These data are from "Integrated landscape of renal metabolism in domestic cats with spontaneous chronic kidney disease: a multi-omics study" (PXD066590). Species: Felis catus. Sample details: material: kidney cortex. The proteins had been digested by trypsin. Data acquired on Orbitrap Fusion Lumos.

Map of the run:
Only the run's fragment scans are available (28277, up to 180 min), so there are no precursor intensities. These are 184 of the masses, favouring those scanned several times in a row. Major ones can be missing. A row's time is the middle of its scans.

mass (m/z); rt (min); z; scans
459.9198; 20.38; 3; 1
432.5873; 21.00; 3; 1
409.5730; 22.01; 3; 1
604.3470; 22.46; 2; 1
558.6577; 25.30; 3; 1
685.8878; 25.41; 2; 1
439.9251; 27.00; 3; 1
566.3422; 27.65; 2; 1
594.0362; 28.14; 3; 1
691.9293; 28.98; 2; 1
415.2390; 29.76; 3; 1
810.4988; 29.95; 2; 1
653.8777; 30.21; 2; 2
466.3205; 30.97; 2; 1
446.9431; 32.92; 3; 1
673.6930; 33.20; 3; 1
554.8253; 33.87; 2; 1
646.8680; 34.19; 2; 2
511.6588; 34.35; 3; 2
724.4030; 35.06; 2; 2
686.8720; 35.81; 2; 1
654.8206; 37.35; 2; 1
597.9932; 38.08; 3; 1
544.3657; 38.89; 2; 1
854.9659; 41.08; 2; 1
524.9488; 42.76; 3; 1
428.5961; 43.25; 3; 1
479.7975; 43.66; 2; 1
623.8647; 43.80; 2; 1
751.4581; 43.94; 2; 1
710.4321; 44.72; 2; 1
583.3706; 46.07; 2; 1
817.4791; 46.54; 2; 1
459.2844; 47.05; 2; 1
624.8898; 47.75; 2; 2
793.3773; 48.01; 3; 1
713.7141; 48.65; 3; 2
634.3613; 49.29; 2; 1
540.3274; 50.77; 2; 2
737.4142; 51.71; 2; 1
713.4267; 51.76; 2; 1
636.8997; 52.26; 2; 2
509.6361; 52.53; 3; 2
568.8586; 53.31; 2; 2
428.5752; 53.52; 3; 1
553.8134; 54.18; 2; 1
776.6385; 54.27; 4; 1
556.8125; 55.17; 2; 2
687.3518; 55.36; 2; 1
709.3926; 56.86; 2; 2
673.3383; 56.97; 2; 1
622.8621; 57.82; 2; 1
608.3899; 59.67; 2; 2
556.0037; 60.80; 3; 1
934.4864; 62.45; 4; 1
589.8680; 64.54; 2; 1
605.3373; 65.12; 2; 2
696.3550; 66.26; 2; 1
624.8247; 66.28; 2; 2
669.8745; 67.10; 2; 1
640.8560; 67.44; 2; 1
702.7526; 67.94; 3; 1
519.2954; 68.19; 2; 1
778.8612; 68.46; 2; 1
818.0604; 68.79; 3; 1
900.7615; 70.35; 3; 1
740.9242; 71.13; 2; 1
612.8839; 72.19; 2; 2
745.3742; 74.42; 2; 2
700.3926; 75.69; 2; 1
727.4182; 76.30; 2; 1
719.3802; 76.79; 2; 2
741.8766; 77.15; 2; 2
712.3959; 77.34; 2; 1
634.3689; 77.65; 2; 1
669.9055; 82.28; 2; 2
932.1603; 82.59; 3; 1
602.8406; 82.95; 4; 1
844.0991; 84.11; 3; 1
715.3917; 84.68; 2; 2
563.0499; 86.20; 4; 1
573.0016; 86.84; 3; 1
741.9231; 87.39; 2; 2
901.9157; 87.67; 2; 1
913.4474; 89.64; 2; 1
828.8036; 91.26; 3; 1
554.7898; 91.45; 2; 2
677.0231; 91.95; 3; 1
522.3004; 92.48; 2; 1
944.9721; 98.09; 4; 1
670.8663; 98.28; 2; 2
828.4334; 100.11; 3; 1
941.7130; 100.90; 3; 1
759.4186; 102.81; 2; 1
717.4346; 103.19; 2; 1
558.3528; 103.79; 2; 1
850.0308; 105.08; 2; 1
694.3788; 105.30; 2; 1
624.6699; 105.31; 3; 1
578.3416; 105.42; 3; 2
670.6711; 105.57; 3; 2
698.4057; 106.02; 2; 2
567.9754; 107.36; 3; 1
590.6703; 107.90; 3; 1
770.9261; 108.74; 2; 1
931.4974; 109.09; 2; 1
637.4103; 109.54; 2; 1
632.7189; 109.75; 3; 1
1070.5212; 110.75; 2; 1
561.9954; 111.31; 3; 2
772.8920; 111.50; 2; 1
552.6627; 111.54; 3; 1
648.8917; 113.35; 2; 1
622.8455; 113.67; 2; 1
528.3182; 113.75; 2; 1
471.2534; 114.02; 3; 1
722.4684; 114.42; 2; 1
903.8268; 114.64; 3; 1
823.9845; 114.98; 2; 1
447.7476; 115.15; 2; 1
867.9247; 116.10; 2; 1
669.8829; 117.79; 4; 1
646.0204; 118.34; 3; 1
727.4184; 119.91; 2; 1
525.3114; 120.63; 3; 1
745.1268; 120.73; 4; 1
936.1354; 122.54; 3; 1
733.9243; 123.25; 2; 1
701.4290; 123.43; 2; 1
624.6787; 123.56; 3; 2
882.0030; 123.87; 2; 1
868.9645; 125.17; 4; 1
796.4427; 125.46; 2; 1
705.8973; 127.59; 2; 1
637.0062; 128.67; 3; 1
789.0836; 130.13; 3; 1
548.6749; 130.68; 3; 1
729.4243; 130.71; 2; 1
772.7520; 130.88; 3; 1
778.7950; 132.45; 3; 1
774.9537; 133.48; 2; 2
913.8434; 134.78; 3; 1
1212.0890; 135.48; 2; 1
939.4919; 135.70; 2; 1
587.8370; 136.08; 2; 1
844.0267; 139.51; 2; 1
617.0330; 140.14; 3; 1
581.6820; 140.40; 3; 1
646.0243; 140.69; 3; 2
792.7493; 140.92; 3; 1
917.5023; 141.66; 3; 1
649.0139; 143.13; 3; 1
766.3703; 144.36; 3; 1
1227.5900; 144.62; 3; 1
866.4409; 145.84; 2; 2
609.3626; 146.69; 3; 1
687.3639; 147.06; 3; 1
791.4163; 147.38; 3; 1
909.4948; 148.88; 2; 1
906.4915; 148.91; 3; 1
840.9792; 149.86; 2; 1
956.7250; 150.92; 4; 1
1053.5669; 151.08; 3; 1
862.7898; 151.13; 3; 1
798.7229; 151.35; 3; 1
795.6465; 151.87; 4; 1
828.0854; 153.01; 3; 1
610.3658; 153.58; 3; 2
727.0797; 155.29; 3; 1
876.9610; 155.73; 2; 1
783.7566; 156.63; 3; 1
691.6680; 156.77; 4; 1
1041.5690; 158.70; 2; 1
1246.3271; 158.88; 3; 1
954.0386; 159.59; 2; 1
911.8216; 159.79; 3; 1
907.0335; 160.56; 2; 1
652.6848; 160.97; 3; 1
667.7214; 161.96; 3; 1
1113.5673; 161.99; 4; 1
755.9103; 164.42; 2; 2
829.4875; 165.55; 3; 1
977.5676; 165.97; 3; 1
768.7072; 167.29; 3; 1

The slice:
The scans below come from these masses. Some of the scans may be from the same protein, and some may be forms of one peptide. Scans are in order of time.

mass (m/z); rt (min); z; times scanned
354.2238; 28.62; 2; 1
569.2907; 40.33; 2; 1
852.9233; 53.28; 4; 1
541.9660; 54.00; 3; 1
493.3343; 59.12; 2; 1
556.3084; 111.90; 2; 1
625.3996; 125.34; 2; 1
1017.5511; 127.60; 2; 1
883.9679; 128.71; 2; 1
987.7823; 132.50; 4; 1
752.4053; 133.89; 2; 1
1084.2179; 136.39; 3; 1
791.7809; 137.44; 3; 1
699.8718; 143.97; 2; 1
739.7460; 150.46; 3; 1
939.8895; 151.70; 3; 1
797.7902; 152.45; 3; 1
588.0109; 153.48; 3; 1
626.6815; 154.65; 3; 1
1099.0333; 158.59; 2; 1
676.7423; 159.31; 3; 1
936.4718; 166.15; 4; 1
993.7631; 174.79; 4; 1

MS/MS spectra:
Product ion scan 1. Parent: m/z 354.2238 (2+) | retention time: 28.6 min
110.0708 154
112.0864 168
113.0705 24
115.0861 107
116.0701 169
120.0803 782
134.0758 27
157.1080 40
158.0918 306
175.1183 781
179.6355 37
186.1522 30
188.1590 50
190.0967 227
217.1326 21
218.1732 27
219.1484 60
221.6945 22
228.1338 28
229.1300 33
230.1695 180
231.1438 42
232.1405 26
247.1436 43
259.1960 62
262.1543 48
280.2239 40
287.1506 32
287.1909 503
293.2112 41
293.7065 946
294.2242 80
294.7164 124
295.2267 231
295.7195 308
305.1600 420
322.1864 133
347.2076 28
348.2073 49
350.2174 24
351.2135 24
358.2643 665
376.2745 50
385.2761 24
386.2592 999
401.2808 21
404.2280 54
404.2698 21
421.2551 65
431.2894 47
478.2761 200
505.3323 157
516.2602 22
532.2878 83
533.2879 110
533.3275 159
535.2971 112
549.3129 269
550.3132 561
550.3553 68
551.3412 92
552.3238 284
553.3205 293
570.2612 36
Annotated peaks: none
Rank 1: no peptide assigned

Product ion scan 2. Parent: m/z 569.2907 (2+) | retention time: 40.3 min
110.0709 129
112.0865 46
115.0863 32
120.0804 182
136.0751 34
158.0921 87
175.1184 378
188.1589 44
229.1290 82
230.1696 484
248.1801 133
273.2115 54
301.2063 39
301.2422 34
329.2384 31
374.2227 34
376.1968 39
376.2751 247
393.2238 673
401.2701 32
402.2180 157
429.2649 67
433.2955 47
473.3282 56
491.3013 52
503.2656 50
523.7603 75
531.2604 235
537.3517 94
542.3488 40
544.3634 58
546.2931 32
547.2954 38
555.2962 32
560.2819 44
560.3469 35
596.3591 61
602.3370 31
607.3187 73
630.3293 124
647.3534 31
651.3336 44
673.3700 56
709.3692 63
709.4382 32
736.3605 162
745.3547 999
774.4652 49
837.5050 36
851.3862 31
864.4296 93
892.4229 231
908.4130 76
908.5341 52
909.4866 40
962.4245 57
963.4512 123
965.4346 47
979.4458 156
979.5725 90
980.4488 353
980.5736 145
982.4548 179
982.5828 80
Annotated peaks: 175.1184: y1 +R | 393.2238: y3 +FA | 607.3187: y5 +VD | 736.3605: y6 +E | 851.3862: y7 +D | 402.2180: b2 +(tmt)-GD | 531.2604: b3 +E | 630.3293: b4 +V | 745.3547: b5 +D | 892.4229: b6 +F | 963.4512: b7 +A | 158.0921: y1-NH3 | 229.1290: y2-NH3 | 376.1968: y3-NH3 | 374.2227: a2 | 503.2656: a3 | 602.3370: a4 | 864.4296: a6 | 560.2819: precursor-H2O 2+ | 112.0865: imm(R-NH3) | 120.0804: imm(F) | 230.1696: intact tag
Rank 1: (tmt)-GDEVDFAR
Chance of being right: 99%

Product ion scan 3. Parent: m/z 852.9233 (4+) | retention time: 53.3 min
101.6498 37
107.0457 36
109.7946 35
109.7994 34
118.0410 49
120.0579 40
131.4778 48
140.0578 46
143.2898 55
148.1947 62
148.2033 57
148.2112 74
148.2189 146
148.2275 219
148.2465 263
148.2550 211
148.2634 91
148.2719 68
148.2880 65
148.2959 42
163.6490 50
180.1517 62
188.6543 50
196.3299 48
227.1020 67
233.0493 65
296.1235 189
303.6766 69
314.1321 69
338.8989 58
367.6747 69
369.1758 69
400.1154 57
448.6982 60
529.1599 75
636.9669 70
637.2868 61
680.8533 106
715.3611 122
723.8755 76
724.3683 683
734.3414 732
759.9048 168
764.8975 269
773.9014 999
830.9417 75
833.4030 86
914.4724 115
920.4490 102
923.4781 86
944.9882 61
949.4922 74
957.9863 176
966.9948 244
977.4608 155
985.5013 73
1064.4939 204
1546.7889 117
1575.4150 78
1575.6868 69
Annotated peaks: 637.2868: y7 | 734.3414: y8 +P | 367.6747: y8 2+ | 833.4030: y9 +V | 920.4490: y10 +S | 977.4608: y11 +G | 1064.4939: y12 +S | 680.8533: b8 2+ | 724.3683: b9 2+ +S | 1546.7889: b10 +V | 773.9014: b10 2+ | 923.4781: b13 2+ +PTT | 966.9948: b14 2+ +S | 715.3611: b9-H2O 2+ | 764.8975: b10-H2O 2+ | 914.4724: b13-H2O 2+ | 957.9863: b14-H2O 2+ | 227.1020: int PE | 296.1235: int PSE-H2O | 314.1321: int PSE
Rank 1: (tmt)-EDK(tmt)SPSEESVPTTSPESVSGSVPSSGSSGR
Chance of being right: 90%

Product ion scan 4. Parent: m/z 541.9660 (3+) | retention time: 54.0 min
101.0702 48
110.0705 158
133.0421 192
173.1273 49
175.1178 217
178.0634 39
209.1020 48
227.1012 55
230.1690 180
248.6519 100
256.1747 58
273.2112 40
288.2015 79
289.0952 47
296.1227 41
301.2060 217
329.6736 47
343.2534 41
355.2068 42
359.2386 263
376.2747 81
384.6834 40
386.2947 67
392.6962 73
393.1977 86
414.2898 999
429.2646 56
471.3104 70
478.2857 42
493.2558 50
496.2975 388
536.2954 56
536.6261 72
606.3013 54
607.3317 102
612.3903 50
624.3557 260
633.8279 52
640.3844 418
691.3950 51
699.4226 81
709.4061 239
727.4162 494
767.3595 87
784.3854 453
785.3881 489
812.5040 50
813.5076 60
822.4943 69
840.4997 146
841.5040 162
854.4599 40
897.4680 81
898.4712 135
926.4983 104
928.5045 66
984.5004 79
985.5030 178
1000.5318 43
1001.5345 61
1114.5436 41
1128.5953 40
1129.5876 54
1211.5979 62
Annotated peaks: 175.1178: y1 +R | 288.2015: y2 +L | 359.2386: y3 +A | 496.2975: y4 +H | 248.6519: y4 2+ | 624.3557: y5 +Q | 784.3854: y6 +C(cam) | 392.6962: y6 2+ | 897.4680: y7 +L | 984.5004: y8 +S | 301.2060: b1 +(tmt)-A | 414.2898: b2 +L | 640.3844: b4 +PE | 727.4162: b5 +S | 840.4997: b6 +L | 1000.5318: b7 +C(cam) | 1128.5953: b8 +Q | 478.2857: y4-H2O | 607.3317: y5-NH3 | 767.3595: y6-NH3 | 709.4061: b5-H2O | 822.4943: b6-H2O | 273.2112: a1 | 386.2947: a2 | 612.3903: a4 | 699.4226: a5 | 812.5040: a6 | 209.1020: int HA | 227.1012: int PE | 289.0952: int C(cam)Q | 101.0702: imm(Q) | 110.0705: imm(H) | 133.0421: imm(C(cam)) | 230.1690: intact tag
Rank 1: (tmt)-ALPESLC(cam)QHALR
Chance of being right: 99%

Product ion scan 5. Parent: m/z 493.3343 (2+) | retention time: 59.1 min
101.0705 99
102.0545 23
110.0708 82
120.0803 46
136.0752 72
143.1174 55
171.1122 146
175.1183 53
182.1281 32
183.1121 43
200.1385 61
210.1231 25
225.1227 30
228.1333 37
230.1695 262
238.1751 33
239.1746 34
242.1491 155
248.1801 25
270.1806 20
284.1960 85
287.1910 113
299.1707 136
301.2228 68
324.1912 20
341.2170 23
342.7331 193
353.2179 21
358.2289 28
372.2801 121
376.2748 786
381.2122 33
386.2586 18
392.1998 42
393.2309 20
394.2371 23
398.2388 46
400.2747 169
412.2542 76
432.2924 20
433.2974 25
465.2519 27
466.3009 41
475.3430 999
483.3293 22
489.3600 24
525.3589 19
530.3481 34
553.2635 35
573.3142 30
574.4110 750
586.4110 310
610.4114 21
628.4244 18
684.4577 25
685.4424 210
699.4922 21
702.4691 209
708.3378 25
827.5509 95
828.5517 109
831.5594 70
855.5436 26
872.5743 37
Annotated peaks: 376.2748: y1 +K(tmt) | 475.3430: y2 +V | 574.4110: y3 +V | 702.4691: y4 +Q | 872.5743: y6 +GL | 171.1122: b2 +LG | 284.1960: b3 +L | 412.2542: b4 +Q | 684.4577: y4-H2O | 685.4424: y4-NH3 | 855.5436: y6-NH3 | 143.1174: a2 | 200.1385: int QV-CO | 228.1333: int QV | 242.1491: int LQ | 299.1707: int GLQ | 341.2170: int LQV | 398.2388: int GLQV | 101.0705: imm(Q) | 230.1695: intact tag
Rank 1: LGLQVVK(tmt)
Chance of being right: 99%

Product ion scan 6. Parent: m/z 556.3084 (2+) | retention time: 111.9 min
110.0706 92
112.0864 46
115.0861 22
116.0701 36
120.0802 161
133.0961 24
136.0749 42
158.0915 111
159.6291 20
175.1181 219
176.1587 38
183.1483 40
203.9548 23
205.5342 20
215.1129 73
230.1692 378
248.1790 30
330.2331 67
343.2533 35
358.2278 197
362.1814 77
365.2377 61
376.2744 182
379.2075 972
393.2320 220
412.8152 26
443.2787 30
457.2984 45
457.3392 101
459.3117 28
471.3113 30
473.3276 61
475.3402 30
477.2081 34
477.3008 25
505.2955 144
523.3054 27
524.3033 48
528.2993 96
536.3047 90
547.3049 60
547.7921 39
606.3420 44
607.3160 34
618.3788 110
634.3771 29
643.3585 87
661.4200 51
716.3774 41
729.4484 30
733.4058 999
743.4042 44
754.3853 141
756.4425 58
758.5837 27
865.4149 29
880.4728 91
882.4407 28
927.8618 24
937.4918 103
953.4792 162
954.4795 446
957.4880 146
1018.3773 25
Annotated peaks: 175.1181: y1 +R | 379.2075: y3 +FG | 607.3160: y5 +LD | 754.3853: y6 +F | 358.2278: b1 +(tmt)-Q | 505.2955: b2 +F | 618.3788: b3 +L | 733.4058: b4 +D | 880.4728: b5 +F | 937.4918: b6 +G | 158.0915: y1-NH3 | 215.1129: y2-NH3 | 362.1814: y3-NH3 | 477.2081: y4-NH3 | 716.3774: b4-NH3 | 330.2331: a1 | 477.3008: a2 | 547.3049: precursor-H2O 2+ | 547.7921: precursor-NH3 2+ | 112.0864: imm(R-NH3) | 120.0802: imm(F) | 230.1692: intact tag
Rank 1: (tmt)-QFLDFGR
Chance of being right: 99%

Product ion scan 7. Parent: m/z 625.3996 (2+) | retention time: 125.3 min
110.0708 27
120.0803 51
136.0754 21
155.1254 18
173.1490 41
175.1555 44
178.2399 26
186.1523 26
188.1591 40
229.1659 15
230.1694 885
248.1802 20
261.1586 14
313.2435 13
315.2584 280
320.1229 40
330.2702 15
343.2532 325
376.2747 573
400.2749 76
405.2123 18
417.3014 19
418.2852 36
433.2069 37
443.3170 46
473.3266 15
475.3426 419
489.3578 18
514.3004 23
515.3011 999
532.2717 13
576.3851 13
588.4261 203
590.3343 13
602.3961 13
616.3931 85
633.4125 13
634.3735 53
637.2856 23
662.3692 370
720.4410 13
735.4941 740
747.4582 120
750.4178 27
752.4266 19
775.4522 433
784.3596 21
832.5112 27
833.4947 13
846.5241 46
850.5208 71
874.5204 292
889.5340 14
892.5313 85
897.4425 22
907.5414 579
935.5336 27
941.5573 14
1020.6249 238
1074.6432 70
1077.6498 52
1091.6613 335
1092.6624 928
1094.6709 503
Annotated peaks: 376.2747: y1 +K(tmt) | 475.3426: y2 +V | 588.4261: y3 +I | 735.4941: y4 +F | 850.5208: y5 +D | 907.5414: y6 +G | 343.2532: b1 +(tmt)-I | 400.2749: b2 +G | 515.3011: b3 +D | 662.3692: b4 +F | 775.4522: b5 +I | 874.5204: b6 +V | 832.5112: y5-H2O | 833.4947: y5-NH3 | 889.5340: y6-H2O | 315.2584: a1 | 634.3735: a4 | 747.4582: a5 | 846.5241: a6 | 616.3931: precursor-H2O 2+ | 261.1586: int FI | 320.1229: int GDF | 433.2069: int GDFI | 120.0803: imm(F) | 230.1694: intact tag
Rank 1: (tmt)-IGDFIVK(tmt)
Chance of being right: 70%
Runners-up: (tmt)-IGDFLVK(tmt), 30%
Mass alone cannot separate the I and L versions.

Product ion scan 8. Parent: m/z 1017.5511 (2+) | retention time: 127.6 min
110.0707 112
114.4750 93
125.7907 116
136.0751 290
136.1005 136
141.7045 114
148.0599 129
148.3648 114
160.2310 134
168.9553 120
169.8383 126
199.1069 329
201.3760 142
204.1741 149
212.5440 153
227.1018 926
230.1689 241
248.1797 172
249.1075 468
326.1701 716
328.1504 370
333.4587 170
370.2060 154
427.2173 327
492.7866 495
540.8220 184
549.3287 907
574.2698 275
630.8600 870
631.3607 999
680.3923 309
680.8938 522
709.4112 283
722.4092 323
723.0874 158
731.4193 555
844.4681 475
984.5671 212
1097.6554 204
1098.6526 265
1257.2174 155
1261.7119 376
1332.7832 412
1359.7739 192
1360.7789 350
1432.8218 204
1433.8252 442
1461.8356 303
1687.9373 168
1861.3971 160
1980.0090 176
Annotated peaks: 148.0599: y1 +E | 249.1075: y2 +T | 574.2698: y5 +PEV | 984.5671: b7 | 1097.6554: b8 +L | 549.3287: b8 2+ | 630.8600: b9 2+ +Y | 1359.7739: b10 +V | 680.3923: b10 2+ | 722.4092: b11-NH3 2+ | 326.1701: int PEV | 328.1504: int PET | 427.2173: int VTPE | 136.0751: imm(Y) | 230.1689: intact tag | 631.3607: b9 2+ iso1 | 1098.6526: b8 iso1
Rank 1: (tmt)-RGPETLTLYVTPEVTE
Chance of being right: 90%

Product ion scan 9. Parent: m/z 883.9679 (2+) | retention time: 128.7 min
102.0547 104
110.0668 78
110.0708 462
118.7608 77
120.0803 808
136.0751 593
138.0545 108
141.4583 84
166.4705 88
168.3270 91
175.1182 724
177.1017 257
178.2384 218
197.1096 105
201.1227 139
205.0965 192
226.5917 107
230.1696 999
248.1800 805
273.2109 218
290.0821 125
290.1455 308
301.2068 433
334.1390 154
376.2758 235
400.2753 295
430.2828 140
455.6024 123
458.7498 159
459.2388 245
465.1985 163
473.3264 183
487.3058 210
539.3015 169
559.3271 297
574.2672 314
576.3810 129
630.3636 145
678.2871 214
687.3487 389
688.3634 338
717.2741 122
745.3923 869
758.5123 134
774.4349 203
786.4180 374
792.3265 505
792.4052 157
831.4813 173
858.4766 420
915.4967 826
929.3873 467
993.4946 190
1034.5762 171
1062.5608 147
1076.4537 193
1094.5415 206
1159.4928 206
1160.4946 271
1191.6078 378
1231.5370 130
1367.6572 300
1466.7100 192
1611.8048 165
Annotated peaks: 175.1182: y1 +R | 630.3636: y5 | 993.4946: y8 +FSE | 1094.5415: y9 +T | 1367.6572: y11 +SW | 1466.7100: y12 +V | 301.2068: b1 +(tmt)-A | 400.2753: b2 +V | 487.3058: b3 +S | 774.4349: b5 +WT | 273.2109: a1 | 465.1985: int TFSE | 102.0547: imm(E) | 120.0803: imm(F) | 230.1696: intact tag
Rank 1: (tmt)-AVSWTFSEENVIR
Chance of being right: 99%
Looks chimeric with: (tmt)-SLEEGLGFEYAM(ox)FHNC(cam)VEDR [z=3] - 290.1455: y2 | 430.2828: b2 | 559.3271: b3 | 678.2871: y5 | 745.3923: b5 | 792.3265: y6 | 858.4766: b6 | 915.4967: b7 | 929.3873: y7 | 1062.5608: b8 | 1076.4537: y8 | 1191.6078: b9

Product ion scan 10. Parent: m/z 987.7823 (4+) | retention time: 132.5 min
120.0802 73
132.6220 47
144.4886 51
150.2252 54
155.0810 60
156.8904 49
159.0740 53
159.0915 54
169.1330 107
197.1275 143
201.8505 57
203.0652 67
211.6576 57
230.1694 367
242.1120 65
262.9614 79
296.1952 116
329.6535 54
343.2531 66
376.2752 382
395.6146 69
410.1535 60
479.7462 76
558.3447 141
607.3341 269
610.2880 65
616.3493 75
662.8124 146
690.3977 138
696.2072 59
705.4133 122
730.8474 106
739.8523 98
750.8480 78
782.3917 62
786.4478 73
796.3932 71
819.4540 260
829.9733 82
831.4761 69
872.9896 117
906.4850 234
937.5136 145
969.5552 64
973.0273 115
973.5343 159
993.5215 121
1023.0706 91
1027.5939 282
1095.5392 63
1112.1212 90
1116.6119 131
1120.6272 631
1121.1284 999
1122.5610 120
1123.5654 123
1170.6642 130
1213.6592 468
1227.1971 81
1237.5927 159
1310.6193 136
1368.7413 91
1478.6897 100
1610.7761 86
Annotated peaks: 376.2752: y1 +K(tmt) | 690.3977: y4 +AQD | 1116.6119: y8 | 1213.6592: y9 +P | 607.3341: y9 2+ | 872.9896: y12 2+ +SSK(tmt) | 937.5136: y13 2+ +E | 973.0273: y14 2+ +A | 1120.6272: y17 2+ +PVV | 343.2531: b1 +(tmt)-L | 558.3447: b3 +QS | 705.4133: b4 +F | 819.4540: b5 +N | 906.4850: b6 +S | 993.5215: b7 +S | 1122.5610: b8 +E | 1237.5927: b9 +D | 1112.1212: y17-NH3 2+ | 1478.6897: b12-H2O | 169.1330: int VP-CO | 197.1275: int VP | 203.0652: int DS | 296.1952: int VPV | 120.0802: imm(F) | 230.1694: intact tag | 973.5343: y14 2+ iso1 | 1121.1284: y17 2+ iso1 | 1123.5654: b8 iso1
Rank 1: (tmt)-LQSFNSSEDSATLVPVVAESSK(tmt)PPETVAQDK(tmt)
Chance of being right: 99%

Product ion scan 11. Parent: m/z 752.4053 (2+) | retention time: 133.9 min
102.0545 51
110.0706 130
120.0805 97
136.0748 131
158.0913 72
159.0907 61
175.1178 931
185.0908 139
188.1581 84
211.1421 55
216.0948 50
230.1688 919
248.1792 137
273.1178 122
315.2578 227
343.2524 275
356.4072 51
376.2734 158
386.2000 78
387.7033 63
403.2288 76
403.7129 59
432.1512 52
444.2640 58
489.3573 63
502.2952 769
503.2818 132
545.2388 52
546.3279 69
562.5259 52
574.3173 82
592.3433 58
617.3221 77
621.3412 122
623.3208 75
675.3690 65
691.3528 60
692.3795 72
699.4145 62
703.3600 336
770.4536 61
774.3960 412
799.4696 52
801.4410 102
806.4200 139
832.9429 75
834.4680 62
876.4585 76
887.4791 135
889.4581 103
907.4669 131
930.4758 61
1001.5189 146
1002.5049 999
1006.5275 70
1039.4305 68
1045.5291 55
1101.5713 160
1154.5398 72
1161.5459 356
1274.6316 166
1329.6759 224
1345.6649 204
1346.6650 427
Annotated peaks: 175.1178: y1 +R | 403.2288: y3 +LD | 502.2952: y4 +V | 617.3221: y5 +D | 801.4410: y7 +AL | 930.4758: y8 +E | 1001.5189: y9 +A | 1161.5459: y10 +C(cam) | 343.2524: b1 +(tmt)-L | 503.2818: b2 +C(cam) | 574.3173: b3 +A | 703.3600: b4 +E | 774.3960: b5 +A | 887.4791: b6 +L | 1002.5049: b7 +D | 1101.5713: b8 +V | 1329.6759: b10 +LD | 158.0913: y1-NH3 | 273.1178: y2-NH3 | 386.2000: y3-NH3 | 315.2578: a1 | 546.3279: a3 | 675.3690: a4 | 432.1512: int C(cam)AEA | 102.0545: imm(E) | 230.1688: intact tag
Rank 1: (tmt)-LC(cam)AEALDVLDR
Chance of being right: 99%

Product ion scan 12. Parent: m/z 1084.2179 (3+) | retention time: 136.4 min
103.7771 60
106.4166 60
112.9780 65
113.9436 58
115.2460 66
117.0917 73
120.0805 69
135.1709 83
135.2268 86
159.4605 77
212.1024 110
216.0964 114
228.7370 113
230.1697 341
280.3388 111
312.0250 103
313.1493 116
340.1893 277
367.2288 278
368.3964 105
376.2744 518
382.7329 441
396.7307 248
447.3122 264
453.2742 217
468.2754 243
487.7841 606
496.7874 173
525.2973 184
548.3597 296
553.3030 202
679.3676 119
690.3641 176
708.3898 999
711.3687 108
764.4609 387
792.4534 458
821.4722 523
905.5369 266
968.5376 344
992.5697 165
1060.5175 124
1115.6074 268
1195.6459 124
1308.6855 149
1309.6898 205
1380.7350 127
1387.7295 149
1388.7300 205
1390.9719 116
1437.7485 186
Annotated peaks: 376.2744: y1 +K(tmt) | 447.3122: y2 +A | 548.3597: y3 +T | 708.3898: y4 +C(cam) | 821.4722: y5 +I | 968.5376: y6 +F | 1115.6074: y7 +F | 1387.7295: y10 +GSQ | 367.2288: b1 +(tmt)-H | 468.2754: b2 +T | 525.2973: b3 +G | 679.3676: b5 +PG | 340.1893: b5 2+ | 792.4534: b6 +I | 396.7307: b6 2+ | 905.5369: b7 +L | 453.2742: b7 2+ | 992.5697: b8 +S | 496.7874: b8 2+ | 1308.6855: b11 +MAN | 690.3641: b12 2+ +A | 487.7841: b8-H2O 2+ | 553.3030: b9-H2O 2+ | 764.4609: a6 | 212.1024: int PN | 216.0964: int NT | 313.1493: int PNT | 120.0805: imm(F) | 230.1697: intact tag | 1309.6898: b11 iso1 | 1388.7300: y10 iso1
Rank 1: (tmt)-HTGPGILSMANAGPNTN(deam)GSQFFIC(cam)TAK(tmt)
Chance of being right: 85%
Runners-up: (tmt)-HTGPGILSMANAGPN(deam)TNGSQFFIC(cam)TAK(tmt), 10%
These differ only in where the modification sits.

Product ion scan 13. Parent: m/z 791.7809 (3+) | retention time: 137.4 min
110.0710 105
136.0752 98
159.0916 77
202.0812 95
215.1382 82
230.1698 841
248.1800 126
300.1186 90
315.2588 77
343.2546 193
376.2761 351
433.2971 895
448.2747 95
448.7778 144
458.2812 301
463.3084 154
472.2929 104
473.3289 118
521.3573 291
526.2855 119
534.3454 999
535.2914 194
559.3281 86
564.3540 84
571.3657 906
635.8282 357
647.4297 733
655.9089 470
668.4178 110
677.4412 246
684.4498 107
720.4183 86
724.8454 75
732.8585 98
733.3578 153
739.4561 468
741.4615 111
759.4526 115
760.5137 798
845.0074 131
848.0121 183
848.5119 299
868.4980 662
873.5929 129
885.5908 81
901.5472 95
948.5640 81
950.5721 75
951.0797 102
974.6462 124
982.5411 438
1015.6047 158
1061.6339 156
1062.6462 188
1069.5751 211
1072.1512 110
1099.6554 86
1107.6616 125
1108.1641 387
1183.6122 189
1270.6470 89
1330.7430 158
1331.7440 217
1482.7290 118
Annotated peaks: 376.2761: y1 +K(tmt) | 433.2971: y2 +G | 534.3454: y3 +T | 647.4297: y4 +I | 760.5137: y5 +I | 873.5929: y6 +I | 974.6462: y7 +T | 343.2546: b1 +(tmt)-I | 458.2812: b2 +D | 571.3657: b3 +L | 668.4178: b4 +P | 739.4561: b5 +A | 868.4980: b6 +E | 982.5411: b7 +N | 1069.5751: b8 +S | 1183.6122: b9 +N | 1270.6470: b10 +S | 1482.7290: b12-H2O | 315.2588: a1 | 202.0812: int NS | 215.1382: int TI | 230.1698: intact tag
Rank 1: (tmt)-IDLPAENSNSETIIITGK(tmt)
Chance of being right: 99%
Looks chimeric with: (tmt)-IEVIK(tmt)PGDLGVDLTSK(tmt) [z=3] - 463.3084: y2 | 564.3540: y3 | 677.4412: y4 | 684.4498: b4 | 1061.6339: y8 | 1330.7430: y11

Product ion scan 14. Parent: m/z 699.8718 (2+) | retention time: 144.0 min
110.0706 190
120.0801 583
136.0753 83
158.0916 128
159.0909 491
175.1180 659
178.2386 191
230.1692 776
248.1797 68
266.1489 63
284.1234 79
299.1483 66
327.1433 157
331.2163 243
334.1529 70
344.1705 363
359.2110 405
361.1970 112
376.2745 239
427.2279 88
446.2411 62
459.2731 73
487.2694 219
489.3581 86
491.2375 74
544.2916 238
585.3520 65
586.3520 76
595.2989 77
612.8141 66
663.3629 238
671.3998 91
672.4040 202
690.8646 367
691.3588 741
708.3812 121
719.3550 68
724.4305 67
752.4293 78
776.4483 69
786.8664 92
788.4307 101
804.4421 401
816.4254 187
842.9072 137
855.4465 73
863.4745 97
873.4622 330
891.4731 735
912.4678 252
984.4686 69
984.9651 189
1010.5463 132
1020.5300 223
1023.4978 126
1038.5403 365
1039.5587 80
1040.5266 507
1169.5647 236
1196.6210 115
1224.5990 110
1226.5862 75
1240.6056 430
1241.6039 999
Annotated peaks: 175.1180: y1 +R | 361.1970: y2 +W | 595.2989: y4 +SF | 708.3812: y5 +L | 855.4465: y6 +F | 912.4678: y7 +G | 1040.5266: y8 +Q | 359.2110: b1 +(tmt)-E | 487.2694: b2 +Q | 544.2916: b3 +G | 691.3588: b4 +F | 804.4421: b5 +L | 891.4731: b6 +S | 1038.5403: b7 +F | 158.0916: y1-NH3 | 344.1705: y2-NH3 | 491.2375: y3-NH3 | 1023.4978: y8-NH3 | 873.4622: b6-H2O | 1020.5300: b7-H2O | 331.2163: a1 | 459.2731: a2 | 663.3629: a4 | 776.4483: a5 | 863.4745: a6 | 1010.5463: a7 | 690.8646: precursor-H2O 2+ | 334.1529: int FW | 446.2411: int QGFL | 120.0801: imm(F) | 159.0909: imm(W) | 230.1692: intact tag
Rank 1: (tmt)-EQGFLSFWR
Chance of being right: 99%

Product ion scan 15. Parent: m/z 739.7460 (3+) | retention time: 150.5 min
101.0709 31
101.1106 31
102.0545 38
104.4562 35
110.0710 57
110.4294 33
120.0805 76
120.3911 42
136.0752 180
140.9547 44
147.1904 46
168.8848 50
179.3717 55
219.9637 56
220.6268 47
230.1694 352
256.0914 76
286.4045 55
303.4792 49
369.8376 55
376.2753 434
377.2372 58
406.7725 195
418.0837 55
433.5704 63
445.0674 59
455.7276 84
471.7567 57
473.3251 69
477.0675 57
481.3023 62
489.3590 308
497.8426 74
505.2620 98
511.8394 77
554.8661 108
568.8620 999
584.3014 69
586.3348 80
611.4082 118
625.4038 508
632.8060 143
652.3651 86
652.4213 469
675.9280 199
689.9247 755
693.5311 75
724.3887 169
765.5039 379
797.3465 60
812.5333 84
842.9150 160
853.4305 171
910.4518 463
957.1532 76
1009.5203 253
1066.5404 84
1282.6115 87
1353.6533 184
Annotated peaks: 376.2753: y1 +K(tmt) | 489.3590: y2 +L | 652.4213: y3 +Y | 765.5039: y4 +I | 724.3887: b4 | 853.4305: b5 +E | 910.4518: b6 +G | 1009.5203: b7 +V | 1066.5404: b8 +G | 1282.6115: b10 +TD | 1353.6533: b11 +A | 102.0545: imm(E) | 136.0752: imm(Y) | 230.1694: intact tag
Rank 1: (tmt)-LYSMEGVGTDAVIYLK(tmt)
Chance of being right: 99%

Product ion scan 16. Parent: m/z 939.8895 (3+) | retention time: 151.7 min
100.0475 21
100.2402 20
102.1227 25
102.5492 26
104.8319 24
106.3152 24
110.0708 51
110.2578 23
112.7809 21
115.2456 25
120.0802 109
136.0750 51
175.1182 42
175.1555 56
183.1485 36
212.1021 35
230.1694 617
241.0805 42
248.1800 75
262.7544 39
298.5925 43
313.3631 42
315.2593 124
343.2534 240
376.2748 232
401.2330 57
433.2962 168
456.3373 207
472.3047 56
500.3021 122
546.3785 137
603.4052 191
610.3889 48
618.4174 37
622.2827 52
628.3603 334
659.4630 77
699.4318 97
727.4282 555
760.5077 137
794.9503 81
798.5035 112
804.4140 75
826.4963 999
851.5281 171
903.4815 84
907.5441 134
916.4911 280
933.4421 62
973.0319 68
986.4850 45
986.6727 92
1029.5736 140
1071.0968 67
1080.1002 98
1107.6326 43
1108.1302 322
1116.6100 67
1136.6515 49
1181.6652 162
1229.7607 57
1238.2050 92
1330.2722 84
Annotated peaks: 376.2748: y1 +K(tmt) | 433.2962: y2 +G | 546.3785: y3 +I | 659.4630: y4 +I | 760.5077: y5 +T | 986.6727: y7 +LI | 1229.7607: y9 +QD | 851.5281: y11 2+ +K(tmt)D | 1108.1302: y16 2+ | 1181.6652: y17 2+ +F | 1238.2050: y18 2+ +I | 343.2534: b1 +(tmt)-I | 456.3373: b2 +I | 603.4052: b3 +F | 1116.6100: b8 | 794.9503: b10 2+ +K(tmt)D | 916.4911: b12 2+ +QD | 973.0319: b13 2+ +L | 1029.5736: b14 2+ +I | 1080.1002: b15 2+ +T | 1136.6515: b16 2+ +I | 1071.0968: b15-H2O 2+ | 315.2593: a1 | 120.0802: imm(F) | 230.1694: intact tag
Rank 1: (tmt)-IIFPTAEDK(tmt)DQDLITIIGK(tmt)
Chance of being right: 99%

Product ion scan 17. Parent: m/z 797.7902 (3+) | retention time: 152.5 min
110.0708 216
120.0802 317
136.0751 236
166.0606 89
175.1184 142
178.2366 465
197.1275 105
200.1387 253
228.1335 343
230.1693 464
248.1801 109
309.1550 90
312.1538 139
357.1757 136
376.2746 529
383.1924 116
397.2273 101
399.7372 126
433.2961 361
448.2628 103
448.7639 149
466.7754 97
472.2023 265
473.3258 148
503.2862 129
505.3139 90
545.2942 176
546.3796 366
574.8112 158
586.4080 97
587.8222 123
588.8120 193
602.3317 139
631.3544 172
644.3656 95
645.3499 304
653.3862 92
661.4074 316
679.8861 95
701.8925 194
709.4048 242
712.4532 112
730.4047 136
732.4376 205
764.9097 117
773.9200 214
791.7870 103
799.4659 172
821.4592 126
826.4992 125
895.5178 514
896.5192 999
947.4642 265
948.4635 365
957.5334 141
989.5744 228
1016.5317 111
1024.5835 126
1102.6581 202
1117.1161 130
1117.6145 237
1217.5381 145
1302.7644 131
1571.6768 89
Annotated peaks: 175.1184: y1 +R | 732.4376: y6 | 466.7754: y8 2+ +SI | 989.5744: y9 +G | 1102.6581: y10 +L | 1302.7644: y12 +SI | 545.2942: b5 2+ | 588.8120: b6 2+ +S | 645.3499: b7 2+ +I | 701.8925: b8 2+ +L | 730.4047: b9 2+ +G | 773.9200: b10 2+ +S | 764.9097: b10-H2O 2+ | 821.4592: b11-H2O 2+ | 791.7870: precursor-H2O 3+ | 120.0802: imm(F) | 230.1693: intact tag
Rank 1: (tmt)-DEK(tmt)EESILGSIPLLSFR
Chance of being right: 99%

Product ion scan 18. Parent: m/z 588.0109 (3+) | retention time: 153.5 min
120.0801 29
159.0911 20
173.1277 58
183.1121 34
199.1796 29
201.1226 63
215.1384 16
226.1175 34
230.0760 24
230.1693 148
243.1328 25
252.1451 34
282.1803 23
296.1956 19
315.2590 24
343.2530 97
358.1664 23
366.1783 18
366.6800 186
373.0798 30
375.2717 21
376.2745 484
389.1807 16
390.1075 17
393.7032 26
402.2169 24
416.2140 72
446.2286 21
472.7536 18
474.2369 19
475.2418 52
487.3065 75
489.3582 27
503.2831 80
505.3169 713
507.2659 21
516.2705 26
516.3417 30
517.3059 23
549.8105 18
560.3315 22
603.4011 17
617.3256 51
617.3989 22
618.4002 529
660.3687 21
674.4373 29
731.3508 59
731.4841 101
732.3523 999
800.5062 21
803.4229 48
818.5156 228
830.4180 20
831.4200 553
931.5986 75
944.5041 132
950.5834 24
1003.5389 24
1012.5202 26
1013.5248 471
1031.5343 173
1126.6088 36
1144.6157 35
Annotated peaks: 376.2745: y1 +K(tmt) | 505.3169: y2 +E | 618.4002: y3 +L | 731.4841: y4 +L | 818.5156: y5 +S | 931.5986: y6 +L | 343.2530: b1 +(tmt)-I | 503.2831: b2 +C(cam) | 617.3256: b3 +N | 732.3523: b4 +D | 831.4200: b5 +V | 944.5041: b6 +L | 1031.5343: b7 +S | 1144.6157: b8 +L | 487.3065: y2-H2O | 800.5062: y5-H2O | 1013.5248: b7-H2O | 1126.6088: b8-H2O | 315.2590: a1 | 803.4229: a5 | 1003.5389: a7 | 173.1277: int LS-CO | 183.1121: int LS-H2O | 201.1226: int LS | 215.1384: int LE-CO | 230.0760: int ND | 243.1328: int LE | 390.1075: int C(cam)ND | 230.1693: intact tag
Rank 1: (tmt)-IC(cam)NDVLSLLEK(tmt)
Chance of being right: 99%

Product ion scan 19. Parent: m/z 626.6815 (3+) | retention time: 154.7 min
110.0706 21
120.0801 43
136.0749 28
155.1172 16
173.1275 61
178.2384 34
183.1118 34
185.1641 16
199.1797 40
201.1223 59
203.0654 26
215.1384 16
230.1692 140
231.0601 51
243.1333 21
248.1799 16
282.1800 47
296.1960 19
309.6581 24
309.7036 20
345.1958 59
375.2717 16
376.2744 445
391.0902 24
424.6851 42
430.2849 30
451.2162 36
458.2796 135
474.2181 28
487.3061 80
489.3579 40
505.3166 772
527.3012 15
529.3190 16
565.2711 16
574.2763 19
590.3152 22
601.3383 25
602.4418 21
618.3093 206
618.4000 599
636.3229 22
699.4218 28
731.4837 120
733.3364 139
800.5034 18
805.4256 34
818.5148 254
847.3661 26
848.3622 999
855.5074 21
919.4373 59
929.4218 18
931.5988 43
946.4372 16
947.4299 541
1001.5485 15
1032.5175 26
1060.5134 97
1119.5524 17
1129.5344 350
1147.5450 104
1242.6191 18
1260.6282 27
Relative to scan 18, this peptide measures about 116.01 Da heavier. Recurring here: scan 18's y1, y2, y3, y4, y5 and y6. Shifted by that mass: scan 18's b3 to 733.3364 (b4 here), b4 to 848.3622 (b5 here), b5 to 947.4299 (b6 here), b6 to 1060.5134 (b7 here), b7 to 1147.5450 (b8 here).
Annotated peaks: 376.2744: y1 +K(tmt) | 505.3166: y2 +E | 618.4000: y3 +L | 309.7036: y3 2+ | 731.4837: y4 +L | 818.5148: y5 +S | 931.5988: y6 +L | 345.1958: b1 +(tmt)-D | 458.2796: b2 +I | 618.3093: b3 +C(cam) | 733.3364: b4 +N(deam) | 848.3622: b5 +D | 947.4299: b6 +V | 1060.5134: b7 +L | 1147.5450: b8 +S | 1260.6282: b9 +L | 487.3061: y2-H2O | 800.5034: y5-H2O | 929.4218: b6-H2O | 1129.5344: b8-H2O | 1242.6191: b9-H2O | 430.2849: a2 | 590.3152: a3 | 919.4373: a6 | 1032.5175: a7 | 1119.5524: a8 | 173.1275: int LS-CO | 183.1118: int LS-H2O | 201.1223: int LS | 203.0654: int N(deam)D-CO | 215.1384: int LE-CO | 231.0601: int N(deam)D | 243.1333: int LE | 391.0902: int C(cam)N(deam)D | 230.1692: intact tag
Rank 1: (tmt)-DIC(cam)N(deam)DVLSLLEK(tmt)
Chance of being right: 99%

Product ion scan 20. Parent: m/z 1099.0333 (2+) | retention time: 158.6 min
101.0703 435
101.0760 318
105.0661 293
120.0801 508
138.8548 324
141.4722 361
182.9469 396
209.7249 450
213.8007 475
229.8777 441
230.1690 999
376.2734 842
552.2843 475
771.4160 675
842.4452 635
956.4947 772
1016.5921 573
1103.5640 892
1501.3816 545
Annotated peaks: 771.4160: b5 | 842.4452: b6 +A | 956.4947: b7 +N | 1103.5640: b8 +F | 101.0703: imm(Q) | 120.0801: imm(F) | 230.1690: intact tag
Rank 1: (tmt)-NENLAANFLLSQNFEDE
Chance of being right: 90%

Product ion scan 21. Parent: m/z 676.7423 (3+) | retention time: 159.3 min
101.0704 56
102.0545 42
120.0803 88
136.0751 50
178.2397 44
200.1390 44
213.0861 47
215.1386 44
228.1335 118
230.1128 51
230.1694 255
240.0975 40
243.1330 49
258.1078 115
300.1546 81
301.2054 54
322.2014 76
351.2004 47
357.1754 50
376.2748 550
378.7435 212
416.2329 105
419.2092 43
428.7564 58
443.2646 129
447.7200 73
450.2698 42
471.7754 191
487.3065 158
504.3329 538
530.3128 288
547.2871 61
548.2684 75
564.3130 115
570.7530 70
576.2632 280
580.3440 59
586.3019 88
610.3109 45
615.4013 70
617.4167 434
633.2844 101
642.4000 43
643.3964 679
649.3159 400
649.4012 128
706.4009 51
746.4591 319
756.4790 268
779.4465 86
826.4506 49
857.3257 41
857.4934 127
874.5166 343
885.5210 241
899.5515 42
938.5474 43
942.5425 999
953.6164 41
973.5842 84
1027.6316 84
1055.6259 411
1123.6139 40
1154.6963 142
Annotated peaks: 376.2748: y1 +K(tmt) | 504.3329: y2 +Q | 617.4167: y3 +L | 746.4591: y4 +E | 874.5166: y5 +Q | 973.5842: y6 +V | 301.2054: b1 +(tmt)-A | 530.3128: b3 +TQ | 643.3964: b4 +L | 756.4790: b5 +L | 885.5210: b6 +E | 942.5425: b7 +G | 1055.6259: b8 +L | 1154.6963: b9 +V | 857.4934: y5-NH3 | 428.7564: y5-H2O 2+ | 615.4013: a4 | 1027.6316: a8 | 200.1390: int VQ-CO | 215.1386: int LE-CO | 228.1335: int VQ | 230.1128: int TQ | 240.0975: int QE-H2O | 243.1330: int LE | 258.1078: int QE | 300.1546: int LEG | 357.1754: int VQE | 101.0704: imm(Q) | 102.0545: imm(E) | 230.1694: intact tag
Rank 1: (tmt)-ATQLLEGLVQELQK(tmt)
Chance of being right: 99%

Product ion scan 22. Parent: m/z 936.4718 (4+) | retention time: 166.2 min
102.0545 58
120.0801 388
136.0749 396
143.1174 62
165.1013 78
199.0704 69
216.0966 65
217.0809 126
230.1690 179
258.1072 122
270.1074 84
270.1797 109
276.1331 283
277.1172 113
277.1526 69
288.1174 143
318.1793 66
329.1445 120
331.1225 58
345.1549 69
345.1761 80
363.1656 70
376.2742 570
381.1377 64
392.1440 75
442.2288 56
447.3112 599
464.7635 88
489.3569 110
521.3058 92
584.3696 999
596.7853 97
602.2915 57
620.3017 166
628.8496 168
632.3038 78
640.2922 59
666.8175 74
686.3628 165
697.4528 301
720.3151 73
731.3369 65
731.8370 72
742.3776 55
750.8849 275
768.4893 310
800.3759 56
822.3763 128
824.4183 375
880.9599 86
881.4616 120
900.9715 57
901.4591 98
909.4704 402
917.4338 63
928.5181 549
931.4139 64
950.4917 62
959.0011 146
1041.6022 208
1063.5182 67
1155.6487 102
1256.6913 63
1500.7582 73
Annotated peaks: 376.2742: y1 +K(tmt) | 447.3112: y2 +A | 584.3696: y3 +H | 697.4528: y4 +I | 768.4893: y5 +A | 928.5181: y6 +C(cam) | 464.7635: y6 2+ | 1041.6022: y7 +L | 521.3058: y7 2+ | 1155.6487: y8 +N | 1256.6913: y9 +T | 628.8496: y9 2+ | 686.3628: y10 2+ +D | 1500.7582: y11 +E | 750.8849: y11 2+ | 824.4183: y12 2+ +F | 880.9599: y13 2+ +L | 909.4704: y14 2+ +G | 959.0011: y15 2+ +V | 276.1331: b2 +FQ | 363.1656: b3 +S | 620.3017: b6 +SAV | 822.3763: b8 +MA | 1063.5182: b10 +LQ | 742.3776: y11-NH3 2+ | 950.4917: y15-NH3 2+ | 345.1549: b3-H2O | 602.2915: b6-H2O | 199.0704: int SE-H2O | 216.0966: int QS | 217.0809: int SE | 258.1072: int QE | 270.1074: int EAS-H2O | 270.1797: int LVG | 277.1172: int FE | 277.1526: int YL | 288.1174: int EAS | 318.1793: int GLF | 329.1445: int QEA | 331.1225: int DTN | 345.1761: int SSAV | 392.1440: int FED | 442.2288: int ALQE | 102.0545: imm(E) | 120.0801: imm(F) | 136.0749: imm(Y) | 230.1690: intact tag | 881.4616: y13 2+ iso1
Rank 1: FQSSAVMALQEASEAYLVGLFEDTNLC(cam)AIHAK(tmt)
Chance of being right: 99%

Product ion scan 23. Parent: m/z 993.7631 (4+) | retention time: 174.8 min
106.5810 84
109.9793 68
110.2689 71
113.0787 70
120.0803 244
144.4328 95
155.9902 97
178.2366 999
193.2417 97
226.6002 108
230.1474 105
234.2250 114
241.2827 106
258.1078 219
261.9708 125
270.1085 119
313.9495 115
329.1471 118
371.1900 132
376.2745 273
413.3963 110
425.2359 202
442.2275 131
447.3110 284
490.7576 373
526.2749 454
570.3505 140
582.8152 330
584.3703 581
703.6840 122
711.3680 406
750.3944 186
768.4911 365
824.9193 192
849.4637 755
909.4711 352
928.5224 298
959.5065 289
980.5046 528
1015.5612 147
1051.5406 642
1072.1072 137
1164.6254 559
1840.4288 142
Relative to scan 22, the neutral mass is about 229.17 Da heavier. The peaks in common include that scan's y1, y2, y3, y5, y6 and y14 2+. Moved by the same mass: that scan's b6 to 849.4637, b8 to 1051.5406.
Annotated peaks: 376.2745: y1 +K(tmt) | 447.3110: y2 +A | 584.3703: y3 +H | 768.4911: y5 +AI | 928.5224: y6 +C(cam) | 909.4711: y14 2+ | 750.3944: b5 | 849.4637: b6 +V | 980.5046: b7 +M | 1051.5406: b8 +A | 1164.6254: b9 +L | 258.1078: int QE | 329.1471: int QEA | 371.1900: int LQE | 442.2275: int ALQE | 120.0803: imm(F)
Rank 1: (tmt)-FQSSAVMALQEASEAYLVGLFEDTNLC(cam)AIHAK(tmt)
Chance of being right: 90%

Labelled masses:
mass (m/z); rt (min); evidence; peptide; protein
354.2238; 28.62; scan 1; unassigned; -
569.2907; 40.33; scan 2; (tmt)-GDEVDFAR; DDAH1
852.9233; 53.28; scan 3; (tmt)-EDK(tmt)SPSEESVPTTSPESVSGSVPSSGSSGR; RAD23A
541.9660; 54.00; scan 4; (tmt)-ALPESLC(cam)QHALR; DDAH1
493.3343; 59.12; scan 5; LGLQVVK(tmt); DDAH1
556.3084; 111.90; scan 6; (tmt)-QFLDFGR; PDK3
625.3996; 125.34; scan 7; (tmt)-IGDFIVK(tmt) (I or L uncertain); SORD
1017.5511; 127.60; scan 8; (tmt)-RGPETLTLYVTPEVTE; HTRA2
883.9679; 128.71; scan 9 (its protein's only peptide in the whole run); (tmt)-AVSWTFSEENVIR; TMX2 (rests on one peptide)
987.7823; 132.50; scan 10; (tmt)-LQSFNSSEDSATLVPVVAESSK(tmt)PPETVAQDK(tmt); FAM169A
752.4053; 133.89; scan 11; (tmt)-LC(cam)AEALDVLDR; MRPS27
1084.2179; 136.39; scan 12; (tmt)-HTGPGILSMANAGPNTN(deam)GSQFFIC(cam)TAK(tmt) (site uncertain); PPIA
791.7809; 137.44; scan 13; (tmt)-IDLPAENSNSETIIITGK(tmt); HDLBP
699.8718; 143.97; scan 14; (tmt)-EQGFLSFWR; a variant or close relative of SLC25A4
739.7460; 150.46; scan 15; (tmt)-LYSMEGVGTDAVIYLK(tmt); PDK3
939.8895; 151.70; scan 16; (tmt)-IIFPTAEDK(tmt)DQDLITIIGK(tmt); HDLBP
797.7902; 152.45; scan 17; (tmt)-DEK(tmt)EESILGSIPLLSFR; PLEKHA6
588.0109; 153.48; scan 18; (tmt)-IC(cam)NDVLSLLEK(tmt); YWHAZ
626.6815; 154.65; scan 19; (tmt)-DIC(cam)N(deam)DVLSLLEK(tmt); YWHAZ
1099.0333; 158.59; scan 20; (tmt)-NENLAANFLLSQNFEDE; RAD23A
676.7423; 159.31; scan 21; (tmt)-ATQLLEGLVQELQK(tmt); STAT5B
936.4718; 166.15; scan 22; FQSSAVMALQEASEAYLVGLFEDTNLC(cam)AIHAK(tmt); a variant or close relative of Core Histone H2A/H2B/H3 domain-containing protein (A0ABI7YTW4)
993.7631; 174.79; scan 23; (tmt)-FQSSAVMALQEASEAYLVGLFEDTNLC(cam)AIHAK(tmt); a variant or close relative of Core Histone H2A/H2B/H3 domain-containing protein (A0ABI7YTW4)

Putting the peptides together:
- Scans 2, 4 and 5: 3 peptides of Dimethylargininase (DDAH1, A0ABI7YPM5). These scans cover residues 20-31, 35-42 and 58-64 of its 374 residues.
- Scans 3 and 20: 2 peptides of UV excision repair protein RAD23 (RAD23A, A0ABI8ARV7). These scans cover residues 111-140 and 337-353 of its 353 residues.
- Scans 6 and 15: 2 peptides of Protein-serine/threonine kinase (PDK3, A0ABI7YB08). These scans cover residues 31-37 and 344-359 of its 415 residues.
- Scans 13 and 16: 2 peptides of Vigilin (HDLBP, A0ABI7XHM9). These scans cover residues 615-632 and 761-779 of its 1268 residues.
- Scans 18 and 19: 2 peptides of 14-3-3 domain-containing protein (YWHAZ, A0ABI7YZZ8). These scans cover residues 92-103 of its 247 residues.